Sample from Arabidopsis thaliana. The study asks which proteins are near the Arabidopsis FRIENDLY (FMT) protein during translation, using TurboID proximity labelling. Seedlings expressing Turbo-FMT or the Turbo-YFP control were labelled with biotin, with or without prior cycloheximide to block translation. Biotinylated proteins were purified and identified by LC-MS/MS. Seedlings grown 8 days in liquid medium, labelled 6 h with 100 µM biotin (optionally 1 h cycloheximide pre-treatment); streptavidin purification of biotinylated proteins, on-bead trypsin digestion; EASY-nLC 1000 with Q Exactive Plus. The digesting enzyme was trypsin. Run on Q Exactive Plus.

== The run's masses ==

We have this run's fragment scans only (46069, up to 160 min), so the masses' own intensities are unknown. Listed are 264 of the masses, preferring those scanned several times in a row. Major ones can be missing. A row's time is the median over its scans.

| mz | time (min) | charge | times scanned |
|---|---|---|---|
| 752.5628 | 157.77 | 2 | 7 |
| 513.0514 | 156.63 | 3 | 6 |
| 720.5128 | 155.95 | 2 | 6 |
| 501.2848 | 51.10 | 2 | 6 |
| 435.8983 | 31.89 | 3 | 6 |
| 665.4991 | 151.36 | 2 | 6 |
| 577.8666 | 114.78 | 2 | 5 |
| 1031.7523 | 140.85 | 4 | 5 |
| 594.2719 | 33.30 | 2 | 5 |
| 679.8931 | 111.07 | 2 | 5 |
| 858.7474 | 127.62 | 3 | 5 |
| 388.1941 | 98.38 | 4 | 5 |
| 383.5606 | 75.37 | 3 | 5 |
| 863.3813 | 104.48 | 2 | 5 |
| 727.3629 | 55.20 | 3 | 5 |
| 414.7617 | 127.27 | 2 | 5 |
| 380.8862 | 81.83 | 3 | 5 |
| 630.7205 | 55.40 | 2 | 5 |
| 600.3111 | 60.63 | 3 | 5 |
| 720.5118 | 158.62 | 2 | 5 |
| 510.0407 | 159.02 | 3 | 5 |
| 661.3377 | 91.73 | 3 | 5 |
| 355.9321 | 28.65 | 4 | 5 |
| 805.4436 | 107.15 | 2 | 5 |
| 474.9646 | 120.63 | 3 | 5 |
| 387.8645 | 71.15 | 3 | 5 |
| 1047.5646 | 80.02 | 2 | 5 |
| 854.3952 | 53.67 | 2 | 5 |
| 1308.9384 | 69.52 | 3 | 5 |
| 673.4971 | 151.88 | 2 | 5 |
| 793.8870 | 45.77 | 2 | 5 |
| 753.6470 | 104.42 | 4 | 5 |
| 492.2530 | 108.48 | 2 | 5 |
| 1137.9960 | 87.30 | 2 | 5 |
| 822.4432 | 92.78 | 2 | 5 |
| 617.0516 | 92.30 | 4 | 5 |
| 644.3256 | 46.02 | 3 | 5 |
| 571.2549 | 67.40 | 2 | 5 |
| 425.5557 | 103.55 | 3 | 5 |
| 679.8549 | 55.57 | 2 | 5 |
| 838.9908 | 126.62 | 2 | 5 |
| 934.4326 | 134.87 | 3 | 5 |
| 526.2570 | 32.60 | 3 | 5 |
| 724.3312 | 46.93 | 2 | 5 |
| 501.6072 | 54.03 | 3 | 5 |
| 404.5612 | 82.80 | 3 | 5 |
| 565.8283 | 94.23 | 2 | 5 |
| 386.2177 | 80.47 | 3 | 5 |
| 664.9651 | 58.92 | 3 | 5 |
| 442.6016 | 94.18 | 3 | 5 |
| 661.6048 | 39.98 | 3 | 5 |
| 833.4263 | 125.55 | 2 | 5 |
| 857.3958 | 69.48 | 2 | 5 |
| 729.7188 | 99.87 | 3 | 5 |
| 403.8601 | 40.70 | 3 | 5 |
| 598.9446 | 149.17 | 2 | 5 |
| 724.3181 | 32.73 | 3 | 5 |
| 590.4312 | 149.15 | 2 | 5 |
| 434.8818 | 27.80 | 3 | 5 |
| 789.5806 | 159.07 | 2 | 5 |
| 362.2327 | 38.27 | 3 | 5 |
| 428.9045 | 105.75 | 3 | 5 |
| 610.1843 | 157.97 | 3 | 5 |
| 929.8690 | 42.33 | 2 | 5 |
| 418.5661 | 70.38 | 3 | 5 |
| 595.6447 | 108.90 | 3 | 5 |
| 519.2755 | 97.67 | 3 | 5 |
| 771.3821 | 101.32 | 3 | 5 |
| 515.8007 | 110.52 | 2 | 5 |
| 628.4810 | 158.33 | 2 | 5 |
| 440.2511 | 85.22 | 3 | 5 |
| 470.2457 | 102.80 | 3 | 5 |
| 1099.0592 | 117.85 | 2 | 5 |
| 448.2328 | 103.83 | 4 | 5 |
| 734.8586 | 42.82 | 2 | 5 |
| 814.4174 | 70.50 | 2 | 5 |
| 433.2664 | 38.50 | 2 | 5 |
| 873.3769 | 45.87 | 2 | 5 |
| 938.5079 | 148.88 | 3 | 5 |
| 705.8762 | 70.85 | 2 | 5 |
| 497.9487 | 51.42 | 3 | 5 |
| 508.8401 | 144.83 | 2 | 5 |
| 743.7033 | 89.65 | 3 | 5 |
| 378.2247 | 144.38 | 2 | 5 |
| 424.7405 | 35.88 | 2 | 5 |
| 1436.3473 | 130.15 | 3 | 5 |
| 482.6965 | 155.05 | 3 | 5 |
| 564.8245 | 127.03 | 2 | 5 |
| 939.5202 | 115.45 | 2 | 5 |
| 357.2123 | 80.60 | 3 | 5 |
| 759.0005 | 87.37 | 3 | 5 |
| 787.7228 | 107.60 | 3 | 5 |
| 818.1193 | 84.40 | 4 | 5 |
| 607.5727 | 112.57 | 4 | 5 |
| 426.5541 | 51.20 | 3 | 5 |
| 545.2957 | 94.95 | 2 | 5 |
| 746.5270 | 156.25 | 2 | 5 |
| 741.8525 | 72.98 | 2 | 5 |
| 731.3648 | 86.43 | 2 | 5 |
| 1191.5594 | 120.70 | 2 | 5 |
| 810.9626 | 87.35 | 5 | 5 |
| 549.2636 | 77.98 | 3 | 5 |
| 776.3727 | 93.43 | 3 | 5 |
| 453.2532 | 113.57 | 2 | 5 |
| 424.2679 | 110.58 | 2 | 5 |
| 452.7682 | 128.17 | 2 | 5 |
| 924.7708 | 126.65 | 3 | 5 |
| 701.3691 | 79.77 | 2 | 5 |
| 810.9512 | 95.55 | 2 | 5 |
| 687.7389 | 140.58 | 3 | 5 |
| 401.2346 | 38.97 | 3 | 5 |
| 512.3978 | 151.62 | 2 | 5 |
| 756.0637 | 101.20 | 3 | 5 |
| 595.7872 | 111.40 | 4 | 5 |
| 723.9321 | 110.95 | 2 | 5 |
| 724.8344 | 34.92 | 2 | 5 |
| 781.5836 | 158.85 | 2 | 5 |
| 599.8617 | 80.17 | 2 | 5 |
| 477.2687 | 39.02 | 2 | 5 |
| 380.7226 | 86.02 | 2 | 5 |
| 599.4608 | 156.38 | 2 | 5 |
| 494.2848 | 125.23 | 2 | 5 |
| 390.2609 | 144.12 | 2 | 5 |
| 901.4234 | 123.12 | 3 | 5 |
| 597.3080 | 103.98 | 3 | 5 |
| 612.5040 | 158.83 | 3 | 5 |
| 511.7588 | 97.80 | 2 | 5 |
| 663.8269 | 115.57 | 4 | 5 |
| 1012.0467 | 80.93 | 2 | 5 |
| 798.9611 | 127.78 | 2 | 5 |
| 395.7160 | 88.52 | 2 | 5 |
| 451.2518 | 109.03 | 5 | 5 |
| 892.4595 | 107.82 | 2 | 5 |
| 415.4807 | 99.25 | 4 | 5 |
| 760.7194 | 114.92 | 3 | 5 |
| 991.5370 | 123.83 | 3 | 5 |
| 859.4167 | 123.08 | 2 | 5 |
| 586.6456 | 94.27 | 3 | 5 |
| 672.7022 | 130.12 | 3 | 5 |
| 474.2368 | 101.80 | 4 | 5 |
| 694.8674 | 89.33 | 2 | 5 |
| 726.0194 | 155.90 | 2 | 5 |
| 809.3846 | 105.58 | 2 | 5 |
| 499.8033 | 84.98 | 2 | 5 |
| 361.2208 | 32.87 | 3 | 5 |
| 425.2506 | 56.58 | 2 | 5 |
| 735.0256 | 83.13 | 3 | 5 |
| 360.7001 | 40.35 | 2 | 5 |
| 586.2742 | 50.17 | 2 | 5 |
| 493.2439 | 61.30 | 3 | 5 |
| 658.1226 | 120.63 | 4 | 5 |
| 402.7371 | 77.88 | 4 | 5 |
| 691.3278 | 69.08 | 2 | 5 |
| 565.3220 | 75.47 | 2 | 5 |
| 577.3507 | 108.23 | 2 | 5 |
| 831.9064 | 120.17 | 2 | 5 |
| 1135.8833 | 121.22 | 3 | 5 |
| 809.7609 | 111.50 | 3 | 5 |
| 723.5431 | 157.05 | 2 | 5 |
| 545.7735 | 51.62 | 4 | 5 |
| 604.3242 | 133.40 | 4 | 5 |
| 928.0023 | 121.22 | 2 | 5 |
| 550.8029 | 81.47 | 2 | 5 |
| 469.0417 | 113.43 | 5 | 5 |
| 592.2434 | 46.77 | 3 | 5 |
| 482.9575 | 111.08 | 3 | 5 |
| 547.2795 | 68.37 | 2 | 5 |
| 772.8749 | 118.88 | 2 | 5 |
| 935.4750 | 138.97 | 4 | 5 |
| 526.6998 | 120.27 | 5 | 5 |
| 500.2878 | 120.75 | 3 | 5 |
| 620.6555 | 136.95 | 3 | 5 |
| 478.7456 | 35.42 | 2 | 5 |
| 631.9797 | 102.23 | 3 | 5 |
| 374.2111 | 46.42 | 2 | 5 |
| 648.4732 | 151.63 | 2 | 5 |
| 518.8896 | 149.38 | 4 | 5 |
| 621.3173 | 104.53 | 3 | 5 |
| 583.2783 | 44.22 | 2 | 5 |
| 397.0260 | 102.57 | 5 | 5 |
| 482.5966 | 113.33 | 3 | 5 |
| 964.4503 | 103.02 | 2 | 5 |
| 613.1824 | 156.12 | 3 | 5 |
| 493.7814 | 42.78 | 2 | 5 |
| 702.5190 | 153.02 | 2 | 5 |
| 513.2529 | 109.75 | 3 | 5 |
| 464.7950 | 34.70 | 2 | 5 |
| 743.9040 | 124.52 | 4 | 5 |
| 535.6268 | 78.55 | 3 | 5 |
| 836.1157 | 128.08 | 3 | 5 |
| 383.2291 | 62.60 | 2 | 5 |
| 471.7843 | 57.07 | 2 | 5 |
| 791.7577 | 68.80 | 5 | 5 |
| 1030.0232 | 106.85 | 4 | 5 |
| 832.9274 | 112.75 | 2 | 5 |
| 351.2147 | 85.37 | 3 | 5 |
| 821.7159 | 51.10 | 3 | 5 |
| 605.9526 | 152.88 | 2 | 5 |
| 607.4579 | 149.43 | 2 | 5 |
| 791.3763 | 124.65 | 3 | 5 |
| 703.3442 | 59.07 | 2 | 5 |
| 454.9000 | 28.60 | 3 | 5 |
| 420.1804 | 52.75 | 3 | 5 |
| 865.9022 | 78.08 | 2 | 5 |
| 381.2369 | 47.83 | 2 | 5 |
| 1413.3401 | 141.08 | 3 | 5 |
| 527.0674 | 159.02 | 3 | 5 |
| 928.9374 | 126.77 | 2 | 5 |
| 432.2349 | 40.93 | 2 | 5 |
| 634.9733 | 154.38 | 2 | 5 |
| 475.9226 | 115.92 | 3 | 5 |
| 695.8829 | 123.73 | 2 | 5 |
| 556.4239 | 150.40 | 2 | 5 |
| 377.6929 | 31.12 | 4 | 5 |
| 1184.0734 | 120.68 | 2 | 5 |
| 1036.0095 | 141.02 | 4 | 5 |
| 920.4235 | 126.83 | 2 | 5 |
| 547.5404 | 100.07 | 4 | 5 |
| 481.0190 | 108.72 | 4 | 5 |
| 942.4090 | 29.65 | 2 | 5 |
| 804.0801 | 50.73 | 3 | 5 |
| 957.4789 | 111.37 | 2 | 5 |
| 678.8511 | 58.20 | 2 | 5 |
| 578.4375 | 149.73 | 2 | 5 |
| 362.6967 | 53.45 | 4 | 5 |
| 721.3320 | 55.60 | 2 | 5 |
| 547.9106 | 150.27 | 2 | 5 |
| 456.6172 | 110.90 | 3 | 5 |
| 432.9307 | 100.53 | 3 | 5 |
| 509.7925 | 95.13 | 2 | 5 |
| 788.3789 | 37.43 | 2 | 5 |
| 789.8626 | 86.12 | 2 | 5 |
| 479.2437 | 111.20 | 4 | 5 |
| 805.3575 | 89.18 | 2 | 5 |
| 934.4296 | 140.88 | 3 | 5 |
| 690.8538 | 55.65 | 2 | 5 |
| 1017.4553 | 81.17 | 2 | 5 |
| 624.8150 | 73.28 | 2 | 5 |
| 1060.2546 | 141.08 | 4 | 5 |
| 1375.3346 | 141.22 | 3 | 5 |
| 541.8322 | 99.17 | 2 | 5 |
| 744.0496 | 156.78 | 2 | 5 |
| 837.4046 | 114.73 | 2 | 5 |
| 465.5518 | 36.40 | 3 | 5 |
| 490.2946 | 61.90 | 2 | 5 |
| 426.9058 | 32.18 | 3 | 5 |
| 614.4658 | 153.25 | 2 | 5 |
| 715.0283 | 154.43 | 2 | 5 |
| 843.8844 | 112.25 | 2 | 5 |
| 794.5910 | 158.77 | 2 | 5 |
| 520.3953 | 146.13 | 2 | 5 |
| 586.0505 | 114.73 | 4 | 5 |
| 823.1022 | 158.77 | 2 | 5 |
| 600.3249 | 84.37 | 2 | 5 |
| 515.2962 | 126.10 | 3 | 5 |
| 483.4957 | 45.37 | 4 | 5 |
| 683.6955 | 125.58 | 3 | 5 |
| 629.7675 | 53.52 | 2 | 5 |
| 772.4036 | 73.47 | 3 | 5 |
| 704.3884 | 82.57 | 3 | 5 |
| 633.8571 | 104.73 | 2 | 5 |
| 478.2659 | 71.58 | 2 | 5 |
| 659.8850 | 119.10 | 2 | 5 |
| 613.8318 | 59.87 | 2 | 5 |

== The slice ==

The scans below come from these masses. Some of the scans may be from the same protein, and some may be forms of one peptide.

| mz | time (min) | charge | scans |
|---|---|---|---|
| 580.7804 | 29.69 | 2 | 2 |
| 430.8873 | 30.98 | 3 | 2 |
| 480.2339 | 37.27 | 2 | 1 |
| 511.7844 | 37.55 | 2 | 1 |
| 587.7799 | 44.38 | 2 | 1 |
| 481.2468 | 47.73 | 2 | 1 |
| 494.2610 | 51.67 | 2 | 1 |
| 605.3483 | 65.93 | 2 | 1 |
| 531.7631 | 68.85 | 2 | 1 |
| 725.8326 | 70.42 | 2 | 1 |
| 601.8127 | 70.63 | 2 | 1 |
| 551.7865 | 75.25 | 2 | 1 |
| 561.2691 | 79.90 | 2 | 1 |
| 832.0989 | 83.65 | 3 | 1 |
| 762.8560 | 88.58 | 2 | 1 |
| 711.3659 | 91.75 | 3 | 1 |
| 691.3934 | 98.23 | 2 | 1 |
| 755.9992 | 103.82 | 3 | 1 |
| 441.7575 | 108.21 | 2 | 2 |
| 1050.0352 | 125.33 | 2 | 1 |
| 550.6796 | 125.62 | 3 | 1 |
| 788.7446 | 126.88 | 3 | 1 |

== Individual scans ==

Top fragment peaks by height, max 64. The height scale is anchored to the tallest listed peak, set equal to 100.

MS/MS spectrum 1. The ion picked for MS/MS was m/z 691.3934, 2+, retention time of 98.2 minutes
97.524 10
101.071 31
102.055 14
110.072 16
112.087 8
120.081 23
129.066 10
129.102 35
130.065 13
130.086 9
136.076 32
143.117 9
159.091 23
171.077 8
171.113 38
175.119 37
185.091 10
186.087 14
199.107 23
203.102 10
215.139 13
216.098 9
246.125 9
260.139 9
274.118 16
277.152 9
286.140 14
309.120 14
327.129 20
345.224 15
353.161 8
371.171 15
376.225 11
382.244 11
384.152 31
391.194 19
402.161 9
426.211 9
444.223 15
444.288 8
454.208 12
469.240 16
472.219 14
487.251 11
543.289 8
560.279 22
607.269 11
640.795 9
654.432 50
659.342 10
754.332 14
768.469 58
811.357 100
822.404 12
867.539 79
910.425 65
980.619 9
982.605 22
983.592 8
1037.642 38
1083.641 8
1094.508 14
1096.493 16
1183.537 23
Labelled peaks:
* 101.071 = immonium Q
* 102.055 = a_1
* 112.087 = immonium R-NH3
* 175.119 = y_1
* 327.129 = b_3-H2O
* 345.224 = y_3
* 376.225 = y_7-NH3(2+)
* 384.152 = b_4-H2O
* 402.161 = b_4
* 444.288 = y_4
* 654.432 = y_6
* 768.469 = y_7
* 867.539 = y_8
* 980.619 = y_9
* 1037.642 = y_10
Ranking:
1. ESQGIVNPLVAVR (confidence 0.99)
Source protein: G-patch domain-containing protein (At3g09850, A0A384L8K6)

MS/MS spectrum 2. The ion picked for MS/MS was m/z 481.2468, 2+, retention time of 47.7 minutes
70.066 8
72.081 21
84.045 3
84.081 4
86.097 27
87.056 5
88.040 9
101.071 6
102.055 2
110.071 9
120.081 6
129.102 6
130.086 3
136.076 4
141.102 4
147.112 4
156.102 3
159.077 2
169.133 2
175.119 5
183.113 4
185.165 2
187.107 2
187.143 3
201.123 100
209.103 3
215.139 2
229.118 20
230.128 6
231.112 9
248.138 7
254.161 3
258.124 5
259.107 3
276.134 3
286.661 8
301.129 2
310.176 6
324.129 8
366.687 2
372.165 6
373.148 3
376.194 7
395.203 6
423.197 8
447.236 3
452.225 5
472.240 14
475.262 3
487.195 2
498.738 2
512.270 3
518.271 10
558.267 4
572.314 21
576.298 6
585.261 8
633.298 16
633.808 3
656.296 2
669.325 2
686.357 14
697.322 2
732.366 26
Labelled peaks:
* 70.066 = immonium P
* 72.081 = immonium V
* 84.045 = immonium Q-NH3
* 87.056 = immonium N
* 101.071 = a_1
* 120.081 = immonium F
* 175.119 = y_1
* 248.138 = a_2
* 258.124 = b_2-H2O
* 259.107 = b_2-NH3
* 276.134 = b_2
* 286.661 = y_5(2+)
* 372.165 = b_3-H2O
* 373.148 = b_3-NH3
* 376.194 = y_3
* 472.240 = precursor-H2O(2+)
* 475.262 = y_4
* 572.314 = y_5
* 669.325 = y_6-NH3
* 686.357 = y_6
Ranking:
1. QFNPVSNR (confidence 0.99)
Source protein: Uncharacterized protein (AXX17_At3g44550, A0A178V8C7)

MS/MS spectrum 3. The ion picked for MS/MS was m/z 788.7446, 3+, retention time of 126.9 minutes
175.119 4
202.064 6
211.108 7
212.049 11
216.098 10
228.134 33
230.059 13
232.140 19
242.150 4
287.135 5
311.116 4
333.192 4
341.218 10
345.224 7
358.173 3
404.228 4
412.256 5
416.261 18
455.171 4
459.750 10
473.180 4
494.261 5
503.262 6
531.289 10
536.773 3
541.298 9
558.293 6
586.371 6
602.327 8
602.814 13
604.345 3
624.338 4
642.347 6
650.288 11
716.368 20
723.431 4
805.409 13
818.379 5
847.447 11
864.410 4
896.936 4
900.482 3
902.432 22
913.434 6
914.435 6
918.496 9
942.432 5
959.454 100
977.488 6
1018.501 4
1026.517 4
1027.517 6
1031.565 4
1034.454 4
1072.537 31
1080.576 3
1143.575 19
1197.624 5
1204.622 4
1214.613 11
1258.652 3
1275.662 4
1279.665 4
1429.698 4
Labelled peaks:
* 175.119 = y_1
* 211.108 = b_2-NH3
* 228.134 = b_2
* 287.135 = y_2-NH3
* 531.289 = y_4
* 536.773 = y_9(2+)
* 602.814 = b_9(2+)
* 805.409 = y_13(2+)
* 1072.537 = y_9
* 1204.622 = b_9
Ranking:
1. NLRQEIMRYSGSHIFLNER with an M+1 precursor (confidence 0.30)
Source protein: Uncharacterized methyltransferase At1g78140, chloroplastic (At1g78140, Q8LBV4), if the peptide is right

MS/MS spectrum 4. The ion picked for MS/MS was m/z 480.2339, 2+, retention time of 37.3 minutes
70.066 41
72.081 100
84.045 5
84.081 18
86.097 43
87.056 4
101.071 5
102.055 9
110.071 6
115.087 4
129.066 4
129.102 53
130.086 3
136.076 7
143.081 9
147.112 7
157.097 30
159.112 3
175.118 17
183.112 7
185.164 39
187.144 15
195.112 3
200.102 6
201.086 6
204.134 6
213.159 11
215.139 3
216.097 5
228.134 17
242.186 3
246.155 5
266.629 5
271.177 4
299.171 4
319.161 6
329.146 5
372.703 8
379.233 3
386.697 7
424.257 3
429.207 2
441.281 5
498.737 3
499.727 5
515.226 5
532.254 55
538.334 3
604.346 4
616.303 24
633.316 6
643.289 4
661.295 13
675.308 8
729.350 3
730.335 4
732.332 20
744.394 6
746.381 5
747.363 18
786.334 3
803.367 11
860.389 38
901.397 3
Labelled peaks:
* 70.066 = immonium P
* 72.081 = immonium V
* 84.045 = immonium E-H2O
* 101.071 = internal GA-CO
* 102.055 = immonium E
* 115.087 = internal AA-CO
* 129.066 = internal GA
* 129.102 = a_2
* 143.081 = internal AA
* 157.097 = b_2
* 175.118 = y_1
* 200.102 = internal GAA
* 201.086 = internal AE
* 228.134 = b_3
* 266.629 = y_4(2+)
* 271.177 = a_4
* 299.171 = b_4
* 329.146 = internal GAAE
* 515.226 = y_4-NH3
* 532.254 = y_4
* 643.289 = y_5-H2O
* 661.295 = y_5
* 732.332 = y_6
* 803.367 = y_7
* 860.389 = y_8
Ranking:
1. VGAAEPMER (confidence 0.99)
Source protein: Uncharacterized protein (AXX17_At3g44550, A0A178V8C7)
Another precursor seems to contribute: KLAQPPEGNEEAR (3+, m/z 480.25): b_2 242.186, y_2 246.155, b_4 441.281, b_5 538.334, y_6 675.308, y_8 901.397

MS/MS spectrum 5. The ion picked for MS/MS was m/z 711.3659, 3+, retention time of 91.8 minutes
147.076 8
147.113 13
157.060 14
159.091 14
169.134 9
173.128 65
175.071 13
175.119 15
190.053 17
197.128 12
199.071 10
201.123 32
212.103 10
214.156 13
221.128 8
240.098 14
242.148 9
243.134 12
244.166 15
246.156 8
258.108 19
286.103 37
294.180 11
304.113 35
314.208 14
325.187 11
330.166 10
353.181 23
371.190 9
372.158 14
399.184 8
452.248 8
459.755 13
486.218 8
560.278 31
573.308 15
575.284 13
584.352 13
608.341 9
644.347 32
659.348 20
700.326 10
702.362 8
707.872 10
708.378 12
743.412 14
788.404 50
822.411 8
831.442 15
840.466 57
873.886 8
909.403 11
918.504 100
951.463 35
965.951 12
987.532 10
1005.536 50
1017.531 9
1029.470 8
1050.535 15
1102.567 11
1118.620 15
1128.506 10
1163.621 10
Labelled peaks:
* 175.119 = y_1
* 214.156 = a_2
* 242.148 = b_2
* 325.187 = b_3-CH4SO
* 330.166 = internal SEL
* 372.158 = b_3-NH3
* 573.308 = y_5
* 575.284 = internal PSKDF
* 644.347 = y_6
* 659.348 = y_12(2+)
* 700.326 = b_6-H2O
* 707.872 = y_13(2+)
* 708.378 = y_13(2+) M+1
* 743.412 = y_7
* 840.466 = y_8
* 987.532 = y_9
* 1102.567 = y_10
Ranking:
1. QLM[+15.9949]SELPSKDFPVAGNNIR (confidence 0.99)
Source protein: Polyadenylate-binding protein-interacting protein 3 (CID3, Q8L793)
Another precursor seems to contribute: SSELSPNASAFLAK (2+, m/z 711.37): y_1 147.113, b_2 175.071, b_3 304.113, y_9 918.504, y_10 1005.536, y_11 1118.620

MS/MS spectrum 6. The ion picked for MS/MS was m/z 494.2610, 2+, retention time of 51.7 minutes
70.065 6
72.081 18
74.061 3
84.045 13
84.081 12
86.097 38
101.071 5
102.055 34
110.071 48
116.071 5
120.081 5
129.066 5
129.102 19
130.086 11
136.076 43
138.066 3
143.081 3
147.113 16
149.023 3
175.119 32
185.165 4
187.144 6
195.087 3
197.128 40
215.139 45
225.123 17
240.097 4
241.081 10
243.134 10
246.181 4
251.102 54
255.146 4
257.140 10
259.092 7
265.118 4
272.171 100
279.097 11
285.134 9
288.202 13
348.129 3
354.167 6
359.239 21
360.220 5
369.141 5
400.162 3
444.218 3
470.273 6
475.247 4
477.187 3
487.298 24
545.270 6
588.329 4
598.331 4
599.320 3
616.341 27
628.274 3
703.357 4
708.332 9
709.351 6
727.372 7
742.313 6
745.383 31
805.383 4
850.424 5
Labelled peaks:
* 84.045 = immonium E-H2O
* 86.097 = immonium L/I
* 101.071 = immonium Q
* 102.055 = a_1
* 175.119 = y_1
* 215.139 = a_2
* 225.123 = b_2-H2O
* 243.134 = b_2
* 288.202 = y_2
* 354.167 = b_3-H2O
* 359.239 = y_3
* 470.273 = y_4-NH3
* 487.298 = y_4
* 598.331 = y_5-H2O
* 599.320 = y_5-NH3
* 616.341 = y_5
* 727.372 = y_6-H2O
* 745.383 = y_6
Ranking:
1. ELEEQALR (confidence 0.99)
Source protein: Polyadenylate-binding protein-interacting protein 3 (CID3, Q8L793)

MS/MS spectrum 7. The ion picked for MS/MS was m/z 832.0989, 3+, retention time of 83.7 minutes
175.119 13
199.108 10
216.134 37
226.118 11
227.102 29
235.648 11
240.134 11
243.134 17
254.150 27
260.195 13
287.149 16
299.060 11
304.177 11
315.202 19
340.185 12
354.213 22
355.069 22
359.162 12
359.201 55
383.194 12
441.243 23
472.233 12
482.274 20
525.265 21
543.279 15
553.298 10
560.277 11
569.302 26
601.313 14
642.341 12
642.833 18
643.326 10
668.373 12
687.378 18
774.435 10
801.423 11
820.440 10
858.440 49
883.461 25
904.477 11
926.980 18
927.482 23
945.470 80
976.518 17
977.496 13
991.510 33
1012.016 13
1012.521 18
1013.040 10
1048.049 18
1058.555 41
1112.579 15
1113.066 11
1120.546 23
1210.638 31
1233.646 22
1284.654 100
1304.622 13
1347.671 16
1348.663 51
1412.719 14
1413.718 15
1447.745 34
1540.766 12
Labelled peaks:
* 175.119 = y_1
* 199.108 = internal PE-CO
* 226.118 = internal PQ
* 227.102 = internal PE
* 243.134 = internal IE
* 254.150 = b_3-H2O
* 340.185 = internal PEL
* 354.213 = internal PQK
* 359.201 = y_3
* 383.194 = b_4-H2O
* 441.243 = internal SPQK
* 472.233 = b_5
* 482.274 = internal PQKQ
* 525.265 = b_6-H2O
* 543.279 = b_6
* 642.341 = b_7
* 642.833 = y_12(2+)
* 687.378 = y_6
* 801.423 = y_7
* 858.440 = y_8
* 883.461 = y_16(2+)
* 904.477 = b_18(2+)
* 926.980 = y_17(2+)
* 927.482 = y_9-H2O
* 945.470 = y_9
* 976.518 = y_18(2+)
* 1012.016 = b_20(2+)
* 1012.521 = b_20(2+) M+1
* 1058.555 = y_10
* 1210.638 = b_12
* 1284.654 = y_12
* 1412.719 = y_13
* 1413.718 = y_13 M+1
Ranking:
1. ASIEAAVSPQKQPELSGNSQLPSR (confidence 0.99)
Source protein: Uncharacterized protein (AXX17_At3g44550, A0A178V8C7)

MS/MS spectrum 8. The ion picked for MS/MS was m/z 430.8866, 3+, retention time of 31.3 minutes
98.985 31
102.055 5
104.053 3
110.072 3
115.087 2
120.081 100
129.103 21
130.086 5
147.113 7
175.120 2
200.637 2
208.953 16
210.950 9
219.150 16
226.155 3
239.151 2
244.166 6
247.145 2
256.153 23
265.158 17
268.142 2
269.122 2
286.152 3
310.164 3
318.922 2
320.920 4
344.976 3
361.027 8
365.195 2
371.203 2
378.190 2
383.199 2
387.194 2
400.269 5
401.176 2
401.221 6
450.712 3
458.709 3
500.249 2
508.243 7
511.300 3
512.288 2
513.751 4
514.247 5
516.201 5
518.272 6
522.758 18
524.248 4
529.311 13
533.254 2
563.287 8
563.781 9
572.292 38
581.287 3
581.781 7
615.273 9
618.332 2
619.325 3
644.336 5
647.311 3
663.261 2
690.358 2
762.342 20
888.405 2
Labelled peaks:
* 102.055 = immonium E
* 120.081 = immonium F
* 129.103 = y_1-H2O
* 130.086 = y_1-NH3
* 147.113 = y_1
* 200.637 = y_3(2+)
* 219.150 = a_2
* 226.155 = y_2-H2O
* 244.166 = y_2
* 247.145 = b_2
* 256.153 = y_4-H2O(2+)
* 265.158 = y_4(2+)
* 268.142 = internal ER-H2O
* 286.152 = internal ER
* 371.203 = internal VRD
* 378.190 = y_6-H2O(2+)
* 387.194 = y_6(2+)
* 400.269 = y_3
* 401.176 = internal RDE
* 500.249 = internal VRDE
* 511.300 = y_4-H2O
* 512.288 = y_4-NH3
* 513.751 = y_8-H2O(2+)
* 514.247 = y_8-NH3(2+)
* 518.272 = b_4
* 522.758 = y_8(2+)
* 524.248 = b_8(2+)
* 529.311 = y_4
* 563.287 = y_9-H2O(2+)
* 563.781 = y_9-NH3(2+)
* 572.292 = y_9(2+)
* 619.325 = a_5
* 644.336 = y_5
* 647.311 = b_5
* 762.342 = b_6
* 888.405 = y_7
Ranking:
1. FVRDEDERPK (confidence 0.99)
Source protein: Naringenin,2-oxoglutarate 3-dioxygenase (F3H, Q9S818)

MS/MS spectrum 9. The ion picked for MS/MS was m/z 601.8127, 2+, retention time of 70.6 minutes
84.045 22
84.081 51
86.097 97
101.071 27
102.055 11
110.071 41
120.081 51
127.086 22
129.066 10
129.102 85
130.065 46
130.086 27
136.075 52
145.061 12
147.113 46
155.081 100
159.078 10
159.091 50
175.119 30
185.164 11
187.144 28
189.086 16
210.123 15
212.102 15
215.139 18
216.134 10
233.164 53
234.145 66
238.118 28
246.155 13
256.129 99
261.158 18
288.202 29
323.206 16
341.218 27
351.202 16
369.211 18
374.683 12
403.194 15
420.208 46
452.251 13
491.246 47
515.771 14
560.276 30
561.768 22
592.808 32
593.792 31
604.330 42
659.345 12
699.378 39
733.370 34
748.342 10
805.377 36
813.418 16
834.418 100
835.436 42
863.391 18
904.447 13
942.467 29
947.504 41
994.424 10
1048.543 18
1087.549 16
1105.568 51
Labelled peaks:
* 84.045 = immonium E-H2O
* 84.081 = immonium K-NH3
* 86.097 = immonium L/I
* 101.071 = internal AG-CO
* 102.055 = immonium E
* 127.086 = a_2
* 129.066 = internal AG
* 129.102 = y_1-H2O
* 130.086 = y_1-NH3
* 147.113 = y_1
* 155.081 = b_2
* 159.078 = internal GT
* 187.144 = internal TL-CO
* 215.139 = internal TL
* 216.134 = y_2-H2O
* 234.145 = y_2
* 238.118 = b_3-H2O
* 256.129 = b_3
* 341.218 = a_4
* 351.202 = b_4-H2O
* 369.211 = b_4
* 420.208 = y_4
* 452.251 = b_5-H2O
* 491.246 = y_5
* 515.771 = y_10-H2O(2+)
* 592.808 = precursor-H2O(2+)
* 604.330 = y_6
* 733.370 = y_7
* 834.418 = y_8
* 947.504 = y_9
* 1048.543 = y_10
* 1105.568 = y_11
Ranking:
1. PGTLTELAGESK (confidence 0.90)
Source protein: Naringenin,2-oxoglutarate 3-dioxygenase (F3H, Q9S818)

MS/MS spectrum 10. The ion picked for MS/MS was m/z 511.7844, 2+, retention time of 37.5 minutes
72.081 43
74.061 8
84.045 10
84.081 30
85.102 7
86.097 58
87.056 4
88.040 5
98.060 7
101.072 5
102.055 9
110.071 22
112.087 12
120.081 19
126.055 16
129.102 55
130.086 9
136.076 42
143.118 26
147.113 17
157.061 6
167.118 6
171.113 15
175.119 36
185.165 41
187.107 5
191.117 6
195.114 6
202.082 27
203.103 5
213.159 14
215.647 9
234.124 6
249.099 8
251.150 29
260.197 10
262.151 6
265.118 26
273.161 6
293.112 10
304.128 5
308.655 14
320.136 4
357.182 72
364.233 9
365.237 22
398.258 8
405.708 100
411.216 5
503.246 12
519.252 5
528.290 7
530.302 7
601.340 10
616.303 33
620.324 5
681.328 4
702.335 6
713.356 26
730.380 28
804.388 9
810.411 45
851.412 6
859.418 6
Labelled peaks:
* 72.081 = immonium V
* 84.045 = immonium E-H2O
* 86.097 = immonium L/I
* 101.072 = immonium Q
* 102.055 = immonium E
* 112.087 = immonium R-NH3
* 167.118 = internal PP-CO
* 175.119 = y_1
* 185.165 = a_2
* 195.114 = internal PP
* 213.159 = b_2
* 262.151 = y_2
* 308.655 = y_5(2+)
* 357.182 = y_6(2+)
* 405.708 = y_7(2+)
* 519.252 = y_4
* 616.303 = y_5
* 713.356 = y_6
* 810.411 = y_7
Ranking:
1. VLPPPQESR (confidence 0.99)
Source protein: Uncharacterized protein (AXX17_At3g44550, A0A178V8C7)

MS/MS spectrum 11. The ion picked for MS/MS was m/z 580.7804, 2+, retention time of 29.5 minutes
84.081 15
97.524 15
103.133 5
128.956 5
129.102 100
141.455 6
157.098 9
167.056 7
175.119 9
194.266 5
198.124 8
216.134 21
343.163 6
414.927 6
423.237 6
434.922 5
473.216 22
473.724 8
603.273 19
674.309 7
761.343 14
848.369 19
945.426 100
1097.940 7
Labelled peaks: -
Ranking: none found

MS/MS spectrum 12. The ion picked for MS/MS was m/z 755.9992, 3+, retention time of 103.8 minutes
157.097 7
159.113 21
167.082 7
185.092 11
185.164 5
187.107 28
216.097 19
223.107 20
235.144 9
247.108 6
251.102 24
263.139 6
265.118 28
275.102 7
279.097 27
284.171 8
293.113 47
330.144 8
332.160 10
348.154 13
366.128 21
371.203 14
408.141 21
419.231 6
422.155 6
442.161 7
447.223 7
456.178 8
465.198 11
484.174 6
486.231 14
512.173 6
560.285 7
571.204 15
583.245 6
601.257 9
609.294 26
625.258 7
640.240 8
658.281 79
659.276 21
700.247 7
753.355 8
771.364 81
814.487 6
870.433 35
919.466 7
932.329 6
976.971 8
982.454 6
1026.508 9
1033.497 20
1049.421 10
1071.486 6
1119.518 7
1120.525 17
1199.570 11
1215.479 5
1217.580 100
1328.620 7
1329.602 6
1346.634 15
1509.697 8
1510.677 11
Labelled peaks:
* 157.097 = internal PS-CO
* 159.113 = a_2
* 167.082 = internal PS-H2O
* 185.092 = internal PS
* 187.107 = b_2
* 223.107 = internal SY-CO
* 235.144 = internal YV-CO
* 251.102 = internal SY
* 263.139 = internal YV
* 265.118 = internal YE-CO
* 275.102 = internal YE-H2O
* 279.097 = internal YD
* 284.171 = y_2
* 293.113 = internal YE
* 330.144 = internal PSY-H2O
* 332.160 = b_3-H2O
* 348.154 = internal PSY
* 366.128 = internal SYD
* 371.203 = y_3
* 408.141 = internal DYE
* 422.155 = internal EYE
* 442.161 = internal YDY
* 447.223 = internal PSYV
* 456.178 = internal YEY
* 465.198 = b_4
* 486.231 = y_4
* 571.204 = internal YDYE
* 583.245 = y_5-H2O
* 601.257 = y_5
* 609.294 = y_11(2+)
* 658.281 = y_6
* 753.355 = y_7-H2O
* 771.364 = y_7
* 870.433 = y_8
* 1033.497 = y_9
* 1049.421 = b_8
* 1120.525 = y_10
* 1199.570 = y_11-H2O
* 1215.479 = b_10-H2O
* 1217.580 = y_11
* 1328.620 = y_12-H2O
* 1329.602 = y_12-NH3
* 1346.634 = y_12
* 1509.697 = y_13
Ranking:
1. VSYDYEYEPSYVLGDDSHK (confidence 0.99)
Source protein: G-patch domain-containing protein (At3g09850, A0A384L8K6)

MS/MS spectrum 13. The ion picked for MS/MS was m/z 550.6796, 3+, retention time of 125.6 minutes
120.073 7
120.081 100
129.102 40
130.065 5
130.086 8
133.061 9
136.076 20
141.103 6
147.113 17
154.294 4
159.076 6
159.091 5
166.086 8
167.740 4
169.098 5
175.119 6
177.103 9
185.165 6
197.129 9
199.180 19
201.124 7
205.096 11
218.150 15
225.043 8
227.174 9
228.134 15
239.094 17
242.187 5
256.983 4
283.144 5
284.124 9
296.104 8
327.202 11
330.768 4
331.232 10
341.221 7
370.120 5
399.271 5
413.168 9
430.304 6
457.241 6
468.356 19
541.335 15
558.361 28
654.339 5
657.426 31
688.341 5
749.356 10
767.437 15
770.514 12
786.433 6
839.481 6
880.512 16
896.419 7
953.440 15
Labelled peaks:
* 129.102 = y_1-H2O
* 130.086 = y_1-NH3
* 147.113 = y_1
* 199.180 = a_2
* 201.124 = y_2-NH3
* 218.150 = y_2
* 227.174 = b_2
* 284.124 = internal PAD
* 327.202 = internal VQV
* 331.232 = y_3
* 341.221 = internal LVQ
* 413.168 = internal PADE
* 430.304 = y_4
* 468.356 = b_4
* 541.335 = y_5-NH3
* 558.361 = y_5
* 657.426 = y_6
* 770.514 = y_7
* 880.512 = b_8
Ranking:
1. LLKIPADELVQVIAK (confidence 0.99)
Source protein: Polyadenylate-binding protein-interacting protein 3 (CID3, Q8L793)

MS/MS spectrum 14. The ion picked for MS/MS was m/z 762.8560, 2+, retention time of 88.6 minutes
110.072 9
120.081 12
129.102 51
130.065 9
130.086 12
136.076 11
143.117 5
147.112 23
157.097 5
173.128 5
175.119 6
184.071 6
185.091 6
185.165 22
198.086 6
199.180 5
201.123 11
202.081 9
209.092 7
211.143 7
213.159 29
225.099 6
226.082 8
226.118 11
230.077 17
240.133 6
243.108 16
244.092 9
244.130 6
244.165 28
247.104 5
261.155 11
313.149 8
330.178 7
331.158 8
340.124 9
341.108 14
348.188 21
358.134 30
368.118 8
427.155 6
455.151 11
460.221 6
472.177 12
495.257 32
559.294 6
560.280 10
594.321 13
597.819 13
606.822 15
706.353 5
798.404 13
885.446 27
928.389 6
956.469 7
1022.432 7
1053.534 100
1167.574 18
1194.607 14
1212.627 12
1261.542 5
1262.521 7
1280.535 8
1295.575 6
Labelled peaks:
* 120.081 = immonium F
* 129.102 = y_1-H2O
* 130.086 = y_1-NH3
* 147.112 = y_1
* 202.081 = a_2
* 230.077 = b_2
* 243.108 = internal QN
* 244.092 = internal DQ
* 244.130 = y_2-NH3
* 261.155 = y_2
* 313.149 = internal PASG
* 330.178 = y_3-H2O
* 331.158 = y_3-NH3
* 340.124 = b_3-H2O
* 341.108 = b_3-NH3
* 348.188 = y_3
* 358.134 = b_3
* 455.151 = b_4-NH3
* 460.221 = internal PASGF
* 472.177 = b_4
* 495.257 = y_4
* 594.321 = y_5
* 798.404 = y_7
* 885.446 = y_8
* 956.469 = y_9
* 1053.534 = y_10
* 1167.574 = y_11
Ranking:
1. NDQNPASGFVFSNK (confidence 0.99)
Source protein: Uncharacterized protein (AXX17_At3g44550, A0A178V8C7)

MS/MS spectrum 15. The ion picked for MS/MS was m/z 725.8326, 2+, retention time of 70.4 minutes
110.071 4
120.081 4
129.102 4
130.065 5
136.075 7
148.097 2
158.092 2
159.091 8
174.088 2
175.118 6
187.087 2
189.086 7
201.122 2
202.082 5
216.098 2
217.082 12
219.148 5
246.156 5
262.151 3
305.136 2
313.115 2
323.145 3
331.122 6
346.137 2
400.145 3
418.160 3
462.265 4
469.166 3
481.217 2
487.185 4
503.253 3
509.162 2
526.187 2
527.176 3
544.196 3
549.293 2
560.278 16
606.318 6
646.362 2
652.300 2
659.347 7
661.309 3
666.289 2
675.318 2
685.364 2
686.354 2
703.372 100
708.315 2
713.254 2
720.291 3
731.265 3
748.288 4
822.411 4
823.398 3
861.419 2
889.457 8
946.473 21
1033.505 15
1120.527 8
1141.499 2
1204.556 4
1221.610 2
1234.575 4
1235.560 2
Labelled peaks:
* 158.092 = y_1-NH3
* 159.091 = immonium W
* 174.088 = internal NS-CO
* 175.118 = y_1
* 189.086 = a_2
* 201.122 = internal SI
* 202.082 = internal NS
* 217.082 = b_2
* 262.151 = y_2
* 313.115 = b_3-H2O
* 331.122 = b_3
* 346.137 = internal NSSG
* 400.145 = b_4-H2O
* 418.160 = b_4
* 462.265 = y_4
* 544.196 = b_6-H2O
* 549.293 = y_5
* 606.318 = y_6
* 685.364 = y_7-H2O
* 686.354 = y_7-NH3
* 703.372 = y_7
* 720.291 = a_7
* 731.265 = b_7-NH3
* 748.288 = b_7
* 889.457 = y_8
* 946.473 = y_9
* 1033.505 = y_10
* 1120.527 = y_11
* 1234.575 = y_12
Ranking:
1. SENSSGWPGSSISR (confidence 0.99)
Source protein: Polyadenylate-binding protein-interacting protein 3 (CID3, Q8L793)

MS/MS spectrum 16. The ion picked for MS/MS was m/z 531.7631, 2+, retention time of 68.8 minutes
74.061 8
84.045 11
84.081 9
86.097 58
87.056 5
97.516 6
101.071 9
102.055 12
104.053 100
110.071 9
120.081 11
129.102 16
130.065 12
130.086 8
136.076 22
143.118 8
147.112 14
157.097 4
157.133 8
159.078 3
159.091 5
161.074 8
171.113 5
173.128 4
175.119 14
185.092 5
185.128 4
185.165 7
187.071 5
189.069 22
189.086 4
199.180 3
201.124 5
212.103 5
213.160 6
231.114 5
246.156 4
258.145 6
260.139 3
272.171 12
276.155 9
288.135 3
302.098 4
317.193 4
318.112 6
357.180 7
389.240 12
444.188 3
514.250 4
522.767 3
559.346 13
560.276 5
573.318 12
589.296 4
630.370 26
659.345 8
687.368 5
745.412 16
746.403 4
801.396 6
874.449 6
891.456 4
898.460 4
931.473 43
Labelled peaks:
* 84.045 = immonium E-H2O
* 84.081 = immonium K-NH3
* 86.097 = immonium L/I
* 102.055 = immonium E
* 104.053 = immonium M
* 129.102 = y_1-H2O
* 130.086 = y_1-NH3
* 143.118 = internal GL-CO
* 147.112 = y_1
* 159.078 = internal GE-CO
* 161.074 = a_2
* 171.113 = internal GL
* 187.071 = internal GE
* 189.069 = b_2
* 258.145 = y_2-H2O
* 276.155 = y_2
* 302.098 = internal GED
* 318.112 = b_3
* 389.240 = y_3
* 559.346 = y_5
* 745.412 = y_7
* 874.449 = y_8
* 931.473 = y_9
Ranking:
1. MGEDAGLLEK (confidence 0.99)
Source protein: Uncharacterized protein (AXX17_At3g44550, A0A178V8C7)

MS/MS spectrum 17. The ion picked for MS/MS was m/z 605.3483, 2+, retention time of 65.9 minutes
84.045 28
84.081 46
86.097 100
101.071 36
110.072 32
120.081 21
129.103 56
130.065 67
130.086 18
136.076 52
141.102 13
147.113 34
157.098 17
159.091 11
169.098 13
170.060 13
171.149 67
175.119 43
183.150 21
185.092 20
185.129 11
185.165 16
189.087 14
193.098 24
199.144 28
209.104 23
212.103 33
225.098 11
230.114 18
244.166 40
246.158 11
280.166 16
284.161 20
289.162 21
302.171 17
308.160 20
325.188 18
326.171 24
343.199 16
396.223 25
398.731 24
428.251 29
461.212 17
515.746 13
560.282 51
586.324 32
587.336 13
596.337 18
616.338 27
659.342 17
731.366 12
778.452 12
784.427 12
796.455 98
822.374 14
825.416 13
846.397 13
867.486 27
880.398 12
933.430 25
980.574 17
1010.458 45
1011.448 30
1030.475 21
Labelled peaks:
* 84.045 = immonium Q-NH3
* 84.081 = immonium K-NH3
* 86.097 = immonium L/I
* 101.071 = a_1
* 129.103 = y_1-H2O
* 130.086 = y_1-NH3
* 147.113 = y_1
* 212.103 = b_2-H2O
* 230.114 = b_2
* 244.166 = y_2
* 325.188 = b_3-H2O
* 326.171 = b_3-NH3
* 343.199 = b_3
* 396.223 = b_4-H2O
* 398.731 = y_8(2+)
* 428.251 = y_4
* 586.324 = y_6
* 596.337 = precursor-H2O(2+)
* 778.452 = y_8-H2O
* 796.455 = y_8
* 867.486 = y_9
* 980.574 = y_10
Ranking:
1. QTLAPIGTPSPK (confidence 0.99)
Source protein: Uncharacterized protein (AXX17_At3g44550, A0A178V8C7)

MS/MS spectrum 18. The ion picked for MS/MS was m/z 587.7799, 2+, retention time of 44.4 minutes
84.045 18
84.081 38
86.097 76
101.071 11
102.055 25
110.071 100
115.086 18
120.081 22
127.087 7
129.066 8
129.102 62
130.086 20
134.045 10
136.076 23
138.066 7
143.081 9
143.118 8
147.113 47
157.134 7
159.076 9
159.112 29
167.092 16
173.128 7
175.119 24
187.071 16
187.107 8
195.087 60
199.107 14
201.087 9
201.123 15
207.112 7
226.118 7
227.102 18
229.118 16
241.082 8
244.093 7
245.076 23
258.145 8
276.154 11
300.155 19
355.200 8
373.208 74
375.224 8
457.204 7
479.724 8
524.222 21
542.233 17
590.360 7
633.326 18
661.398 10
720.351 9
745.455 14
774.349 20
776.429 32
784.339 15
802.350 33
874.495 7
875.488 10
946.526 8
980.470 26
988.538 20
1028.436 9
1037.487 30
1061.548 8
Labelled peaks:
* 84.045 = immonium E-H2O
* 84.081 = immonium K-NH3
* 102.055 = immonium E
* 110.071 = immonium H
* 129.102 = y_1-H2O
* 130.086 = y_1-NH3
* 136.076 = immonium Y
* 147.113 = y_1
* 167.092 = a_2
* 195.087 = b_2
* 199.107 = internal PE-CO
* 227.102 = internal PE
* 258.145 = y_2-H2O
* 276.154 = y_2
* 355.200 = y_3-H2O
* 373.208 = y_3
* 524.222 = b_5-H2O
* 542.233 = b_5
* 633.326 = y_5
* 720.351 = y_6
* 784.339 = b_7-H2O
* 802.350 = b_7
* 980.470 = y_8
* 1028.436 = b_9
* 1037.487 = y_9
Ranking:
1. HGPYSPYPEK (confidence 0.99)
Source protein: Uncharacterized protein (AXX17_At3g44550, A0A178V8C7)
Another precursor seems to contribute: IDAVDASTVKR (2+, m/z 587.82): y_1 175.119, b_2 229.118, b_3 300.155, y_5 590.360, y_6 661.398, y_7 776.429, y_8 875.488, y_9 946.526

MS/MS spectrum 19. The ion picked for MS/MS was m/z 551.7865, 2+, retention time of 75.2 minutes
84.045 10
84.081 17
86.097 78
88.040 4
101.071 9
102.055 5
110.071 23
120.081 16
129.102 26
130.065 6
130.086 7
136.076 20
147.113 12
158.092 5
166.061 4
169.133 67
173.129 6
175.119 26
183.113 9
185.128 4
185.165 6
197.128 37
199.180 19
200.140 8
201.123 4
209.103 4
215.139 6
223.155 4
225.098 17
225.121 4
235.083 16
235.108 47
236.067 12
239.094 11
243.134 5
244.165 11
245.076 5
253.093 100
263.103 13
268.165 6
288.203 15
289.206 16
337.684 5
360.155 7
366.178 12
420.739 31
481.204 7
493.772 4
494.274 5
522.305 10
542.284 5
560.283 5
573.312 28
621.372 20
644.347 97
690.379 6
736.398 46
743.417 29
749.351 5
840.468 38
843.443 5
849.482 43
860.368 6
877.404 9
Compared with scan 5, the neutral mass is about 1029.52 Da lighter. Shared peaks include that scan's y_1, y_5, y_6, y_7 and y_8.
Labelled peaks:
* 86.097 = immonium L/I
* 88.040 = a_1
* 120.081 = immonium F
* 158.092 = y_1-NH3
* 175.119 = y_1
* 235.108 = a_2
* 263.103 = b_2
* 268.165 = internal PVA
* 288.203 = y_2
* 360.155 = b_3
* 420.739 = y_8(2+)
* 494.274 = y_9(2+)
* 573.312 = y_5
* 644.347 = y_6
* 743.417 = y_7
* 840.468 = y_8
Ranking:
1. DFPVAGNNIR (confidence 0.99)
Source protein: Polyadenylate-binding protein-interacting protein 3 (CID3, Q8L793)

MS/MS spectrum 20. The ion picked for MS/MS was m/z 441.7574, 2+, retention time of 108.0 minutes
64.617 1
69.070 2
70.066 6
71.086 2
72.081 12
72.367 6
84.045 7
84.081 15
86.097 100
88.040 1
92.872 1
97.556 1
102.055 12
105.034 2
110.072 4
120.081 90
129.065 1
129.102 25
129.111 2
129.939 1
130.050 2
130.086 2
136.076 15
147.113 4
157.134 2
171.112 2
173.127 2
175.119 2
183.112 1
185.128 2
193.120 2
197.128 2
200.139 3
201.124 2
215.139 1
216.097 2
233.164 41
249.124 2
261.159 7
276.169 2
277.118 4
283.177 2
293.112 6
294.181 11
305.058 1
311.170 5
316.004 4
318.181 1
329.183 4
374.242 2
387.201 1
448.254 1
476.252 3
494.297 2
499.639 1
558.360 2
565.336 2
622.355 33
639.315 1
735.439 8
Labelled peaks:
* 84.081 = immonium K-NH3
* 86.097 = immonium L/I
* 120.081 = immonium F
* 129.065 = internal GA
* 129.102 = y_1-H2O
* 130.086 = y_1-NH3
* 147.113 = y_1
* 171.112 = internal LG
* 173.127 = internal SL-CO
* 183.112 = internal SL-H2O
* 201.124 = internal SL
* 216.097 = internal GAS
* 233.164 = a_2
* 261.159 = b_2
* 276.169 = y_2-H2O
* 294.181 = y_2
* 318.181 = b_3
* 329.183 = internal LGAS
* 448.254 = a_5
* 476.252 = b_5
* 494.297 = y_4
* 565.336 = y_5
* 622.355 = y_6
* 735.439 = y_7
Ranking:
1. FLGASLFK (confidence 0.99)
Source protein: Polyadenylate-binding protein-interacting protein 3 (CID3, Q8L793)

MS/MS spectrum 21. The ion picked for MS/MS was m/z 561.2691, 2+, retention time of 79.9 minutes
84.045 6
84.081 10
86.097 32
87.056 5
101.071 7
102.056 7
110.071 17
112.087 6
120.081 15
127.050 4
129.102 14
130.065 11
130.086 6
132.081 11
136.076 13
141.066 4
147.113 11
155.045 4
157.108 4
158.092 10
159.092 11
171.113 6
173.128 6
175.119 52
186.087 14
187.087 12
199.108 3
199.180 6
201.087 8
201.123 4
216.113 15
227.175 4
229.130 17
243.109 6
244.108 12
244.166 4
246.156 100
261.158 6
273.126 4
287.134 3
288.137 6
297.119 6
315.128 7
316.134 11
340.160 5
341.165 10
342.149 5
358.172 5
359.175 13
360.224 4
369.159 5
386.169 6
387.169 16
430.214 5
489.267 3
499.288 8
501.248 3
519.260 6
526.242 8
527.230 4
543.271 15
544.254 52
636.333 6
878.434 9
Labelled peaks:
* 84.045 = immonium E-H2O
* 84.081 = immonium K-NH3
* 87.056 = immonium N
* 101.071 = immonium Q
* 102.056 = immonium E
* 120.081 = immonium F
* 129.102 = y_1-H2O
* 130.086 = y_1-NH3
* 147.113 = y_1
* 159.092 = immonium W
* 216.113 = a_2
* 244.108 = b_2
* 261.158 = y_2
* 360.224 = y_3
* 489.267 = y_4
* 636.333 = y_5
* 878.434 = y_7
Ranking:
1. GWNQFEVNK (confidence 0.90)
Source protein: Polyadenylate-binding protein-interacting protein 3 (CID3, Q8L793)

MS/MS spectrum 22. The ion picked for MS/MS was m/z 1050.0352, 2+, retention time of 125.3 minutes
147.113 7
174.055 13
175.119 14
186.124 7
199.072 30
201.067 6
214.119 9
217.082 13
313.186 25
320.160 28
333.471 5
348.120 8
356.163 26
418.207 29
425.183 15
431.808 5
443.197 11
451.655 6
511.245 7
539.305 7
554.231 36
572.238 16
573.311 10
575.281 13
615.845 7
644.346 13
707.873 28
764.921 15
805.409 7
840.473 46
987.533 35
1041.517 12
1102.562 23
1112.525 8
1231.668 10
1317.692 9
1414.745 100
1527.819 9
Compared with scan 5, this peptide measures about 33.02 Da lighter. Shared peaks include that scan's y_1, y_5, y_6, y_8, y_9, y_10 and y_13(2+).
Labelled peaks:
* 175.119 = y_1
* 199.072 = internal SE-H2O
* 217.082 = internal SE
* 313.186 = internal PSK
* 348.120 = internal MSE
* 356.163 = b_3
* 425.183 = b_4-H2O
* 443.197 = b_4
* 554.231 = b_5-H2O
* 572.238 = b_5
* 573.311 = y_5
* 575.281 = internal PSKDF
* 644.346 = y_6
* 707.873 = y_13(2+)
* 840.473 = y_8
* 987.533 = y_9
* 1041.517 = precursor-NH3(2+)
* 1102.562 = y_10
* 1112.525 = b_10
* 1317.692 = y_12
* 1414.745 = y_13
* 1527.819 = y_14
Ranking:
1. [-17.0265]-QLMSELPSKDFPVAGNNIR (confidence 0.99)
Source protein: Polyadenylate-binding protein-interacting protein 3 (CID3, Q8L793)

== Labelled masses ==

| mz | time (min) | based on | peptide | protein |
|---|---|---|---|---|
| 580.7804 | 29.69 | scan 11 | no label | - |
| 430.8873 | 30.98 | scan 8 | FVRDEDERPK | F3H |
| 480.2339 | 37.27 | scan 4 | VGAAEPMER | Uncharacterized protein (A0A178V8C7) |
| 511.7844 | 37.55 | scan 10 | VLPPPQESR | Uncharacterized protein (A0A178V8C7) |
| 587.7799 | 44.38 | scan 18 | HGPYSPYPEK | Uncharacterized protein (A0A178V8C7) |
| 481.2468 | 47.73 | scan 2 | QFNPVSNR | Uncharacterized protein (A0A178V8C7) |
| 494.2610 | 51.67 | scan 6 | ELEEQALR | CID3 |
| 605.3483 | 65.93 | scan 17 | QTLAPIGTPSPK | Uncharacterized protein (A0A178V8C7) |
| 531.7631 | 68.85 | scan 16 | MGEDAGLLEK | Uncharacterized protein (A0A178V8C7) |
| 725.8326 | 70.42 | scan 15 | SENSSGWPGSSISR | CID3 |
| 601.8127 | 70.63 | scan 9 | PGTLTELAGESK | F3H |
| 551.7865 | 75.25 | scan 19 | DFPVAGNNIR | CID3 |
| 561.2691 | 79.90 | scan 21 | GWNQFEVNK | CID3 |
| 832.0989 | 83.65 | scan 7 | ASIEAAVSPQKQPELSGNSQLPSR | Uncharacterized protein (A0A178V8C7) |
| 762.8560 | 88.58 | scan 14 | NDQNPASGFVFSNK | Uncharacterized protein (A0A178V8C7) |
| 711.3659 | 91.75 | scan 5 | QLM[+15.9949]SELPSKDFPVAGNNIR | CID3 |
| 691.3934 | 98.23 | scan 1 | ESQGIVNPLVAVR | G-patch domain-containing protein (A0A384L8K6) |
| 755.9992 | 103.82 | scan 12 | VSYDYEYEPSYVLGDDSHK | G-patch domain-containing protein (A0A384L8K6) |
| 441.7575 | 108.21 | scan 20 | FLGASLFK | CID3 |
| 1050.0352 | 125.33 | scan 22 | [-17.0265]-QLMSELPSKDFPVAGNNIR | CID3 |
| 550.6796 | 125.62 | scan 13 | LLKIPADELVQVIAK | CID3 |
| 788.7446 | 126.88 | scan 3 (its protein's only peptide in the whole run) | NLRQEIMRYSGSHIFLNER with an M+1 precursor (only a guess) | At1g78140, if the peptide is right (rests on one peptide) |

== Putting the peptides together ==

- Scans 1 and 12: 2 peptides of G-patch domain-containing protein (At3g09850, A0A384L8K6). These scans cover residues 161-179 and 758-770 of its 781 residues.
- Scans 2, 4, 7, 10, 14, 16, 17 and 18: 8 peptides of Uncharacterized protein (AXX17_At3g44550, A0A178V8C7). These scans cover residues 158-166, 797-806, 831-839, 939-948, 1316-1339, 1576-1595 and 1622-1635 of its 2221 residues.
- Scans 5, 6, 13, 15, 19, 20, 21 and 22: 7 peptides of Polyadenylate-binding protein-interacting protein 3 (CID3, Q8L793). These scans cover residues 115-129, 194-202, 228-235, 351-369, 382-389 and 424-437 of its 587 residues.
- Scans 8 and 9: 2 peptides of Naringenin,2-oxoglutarate 3-dioxygenase (F3H, Q9S818). These scans cover residues 3-14 and 19-28 of its 358 residues.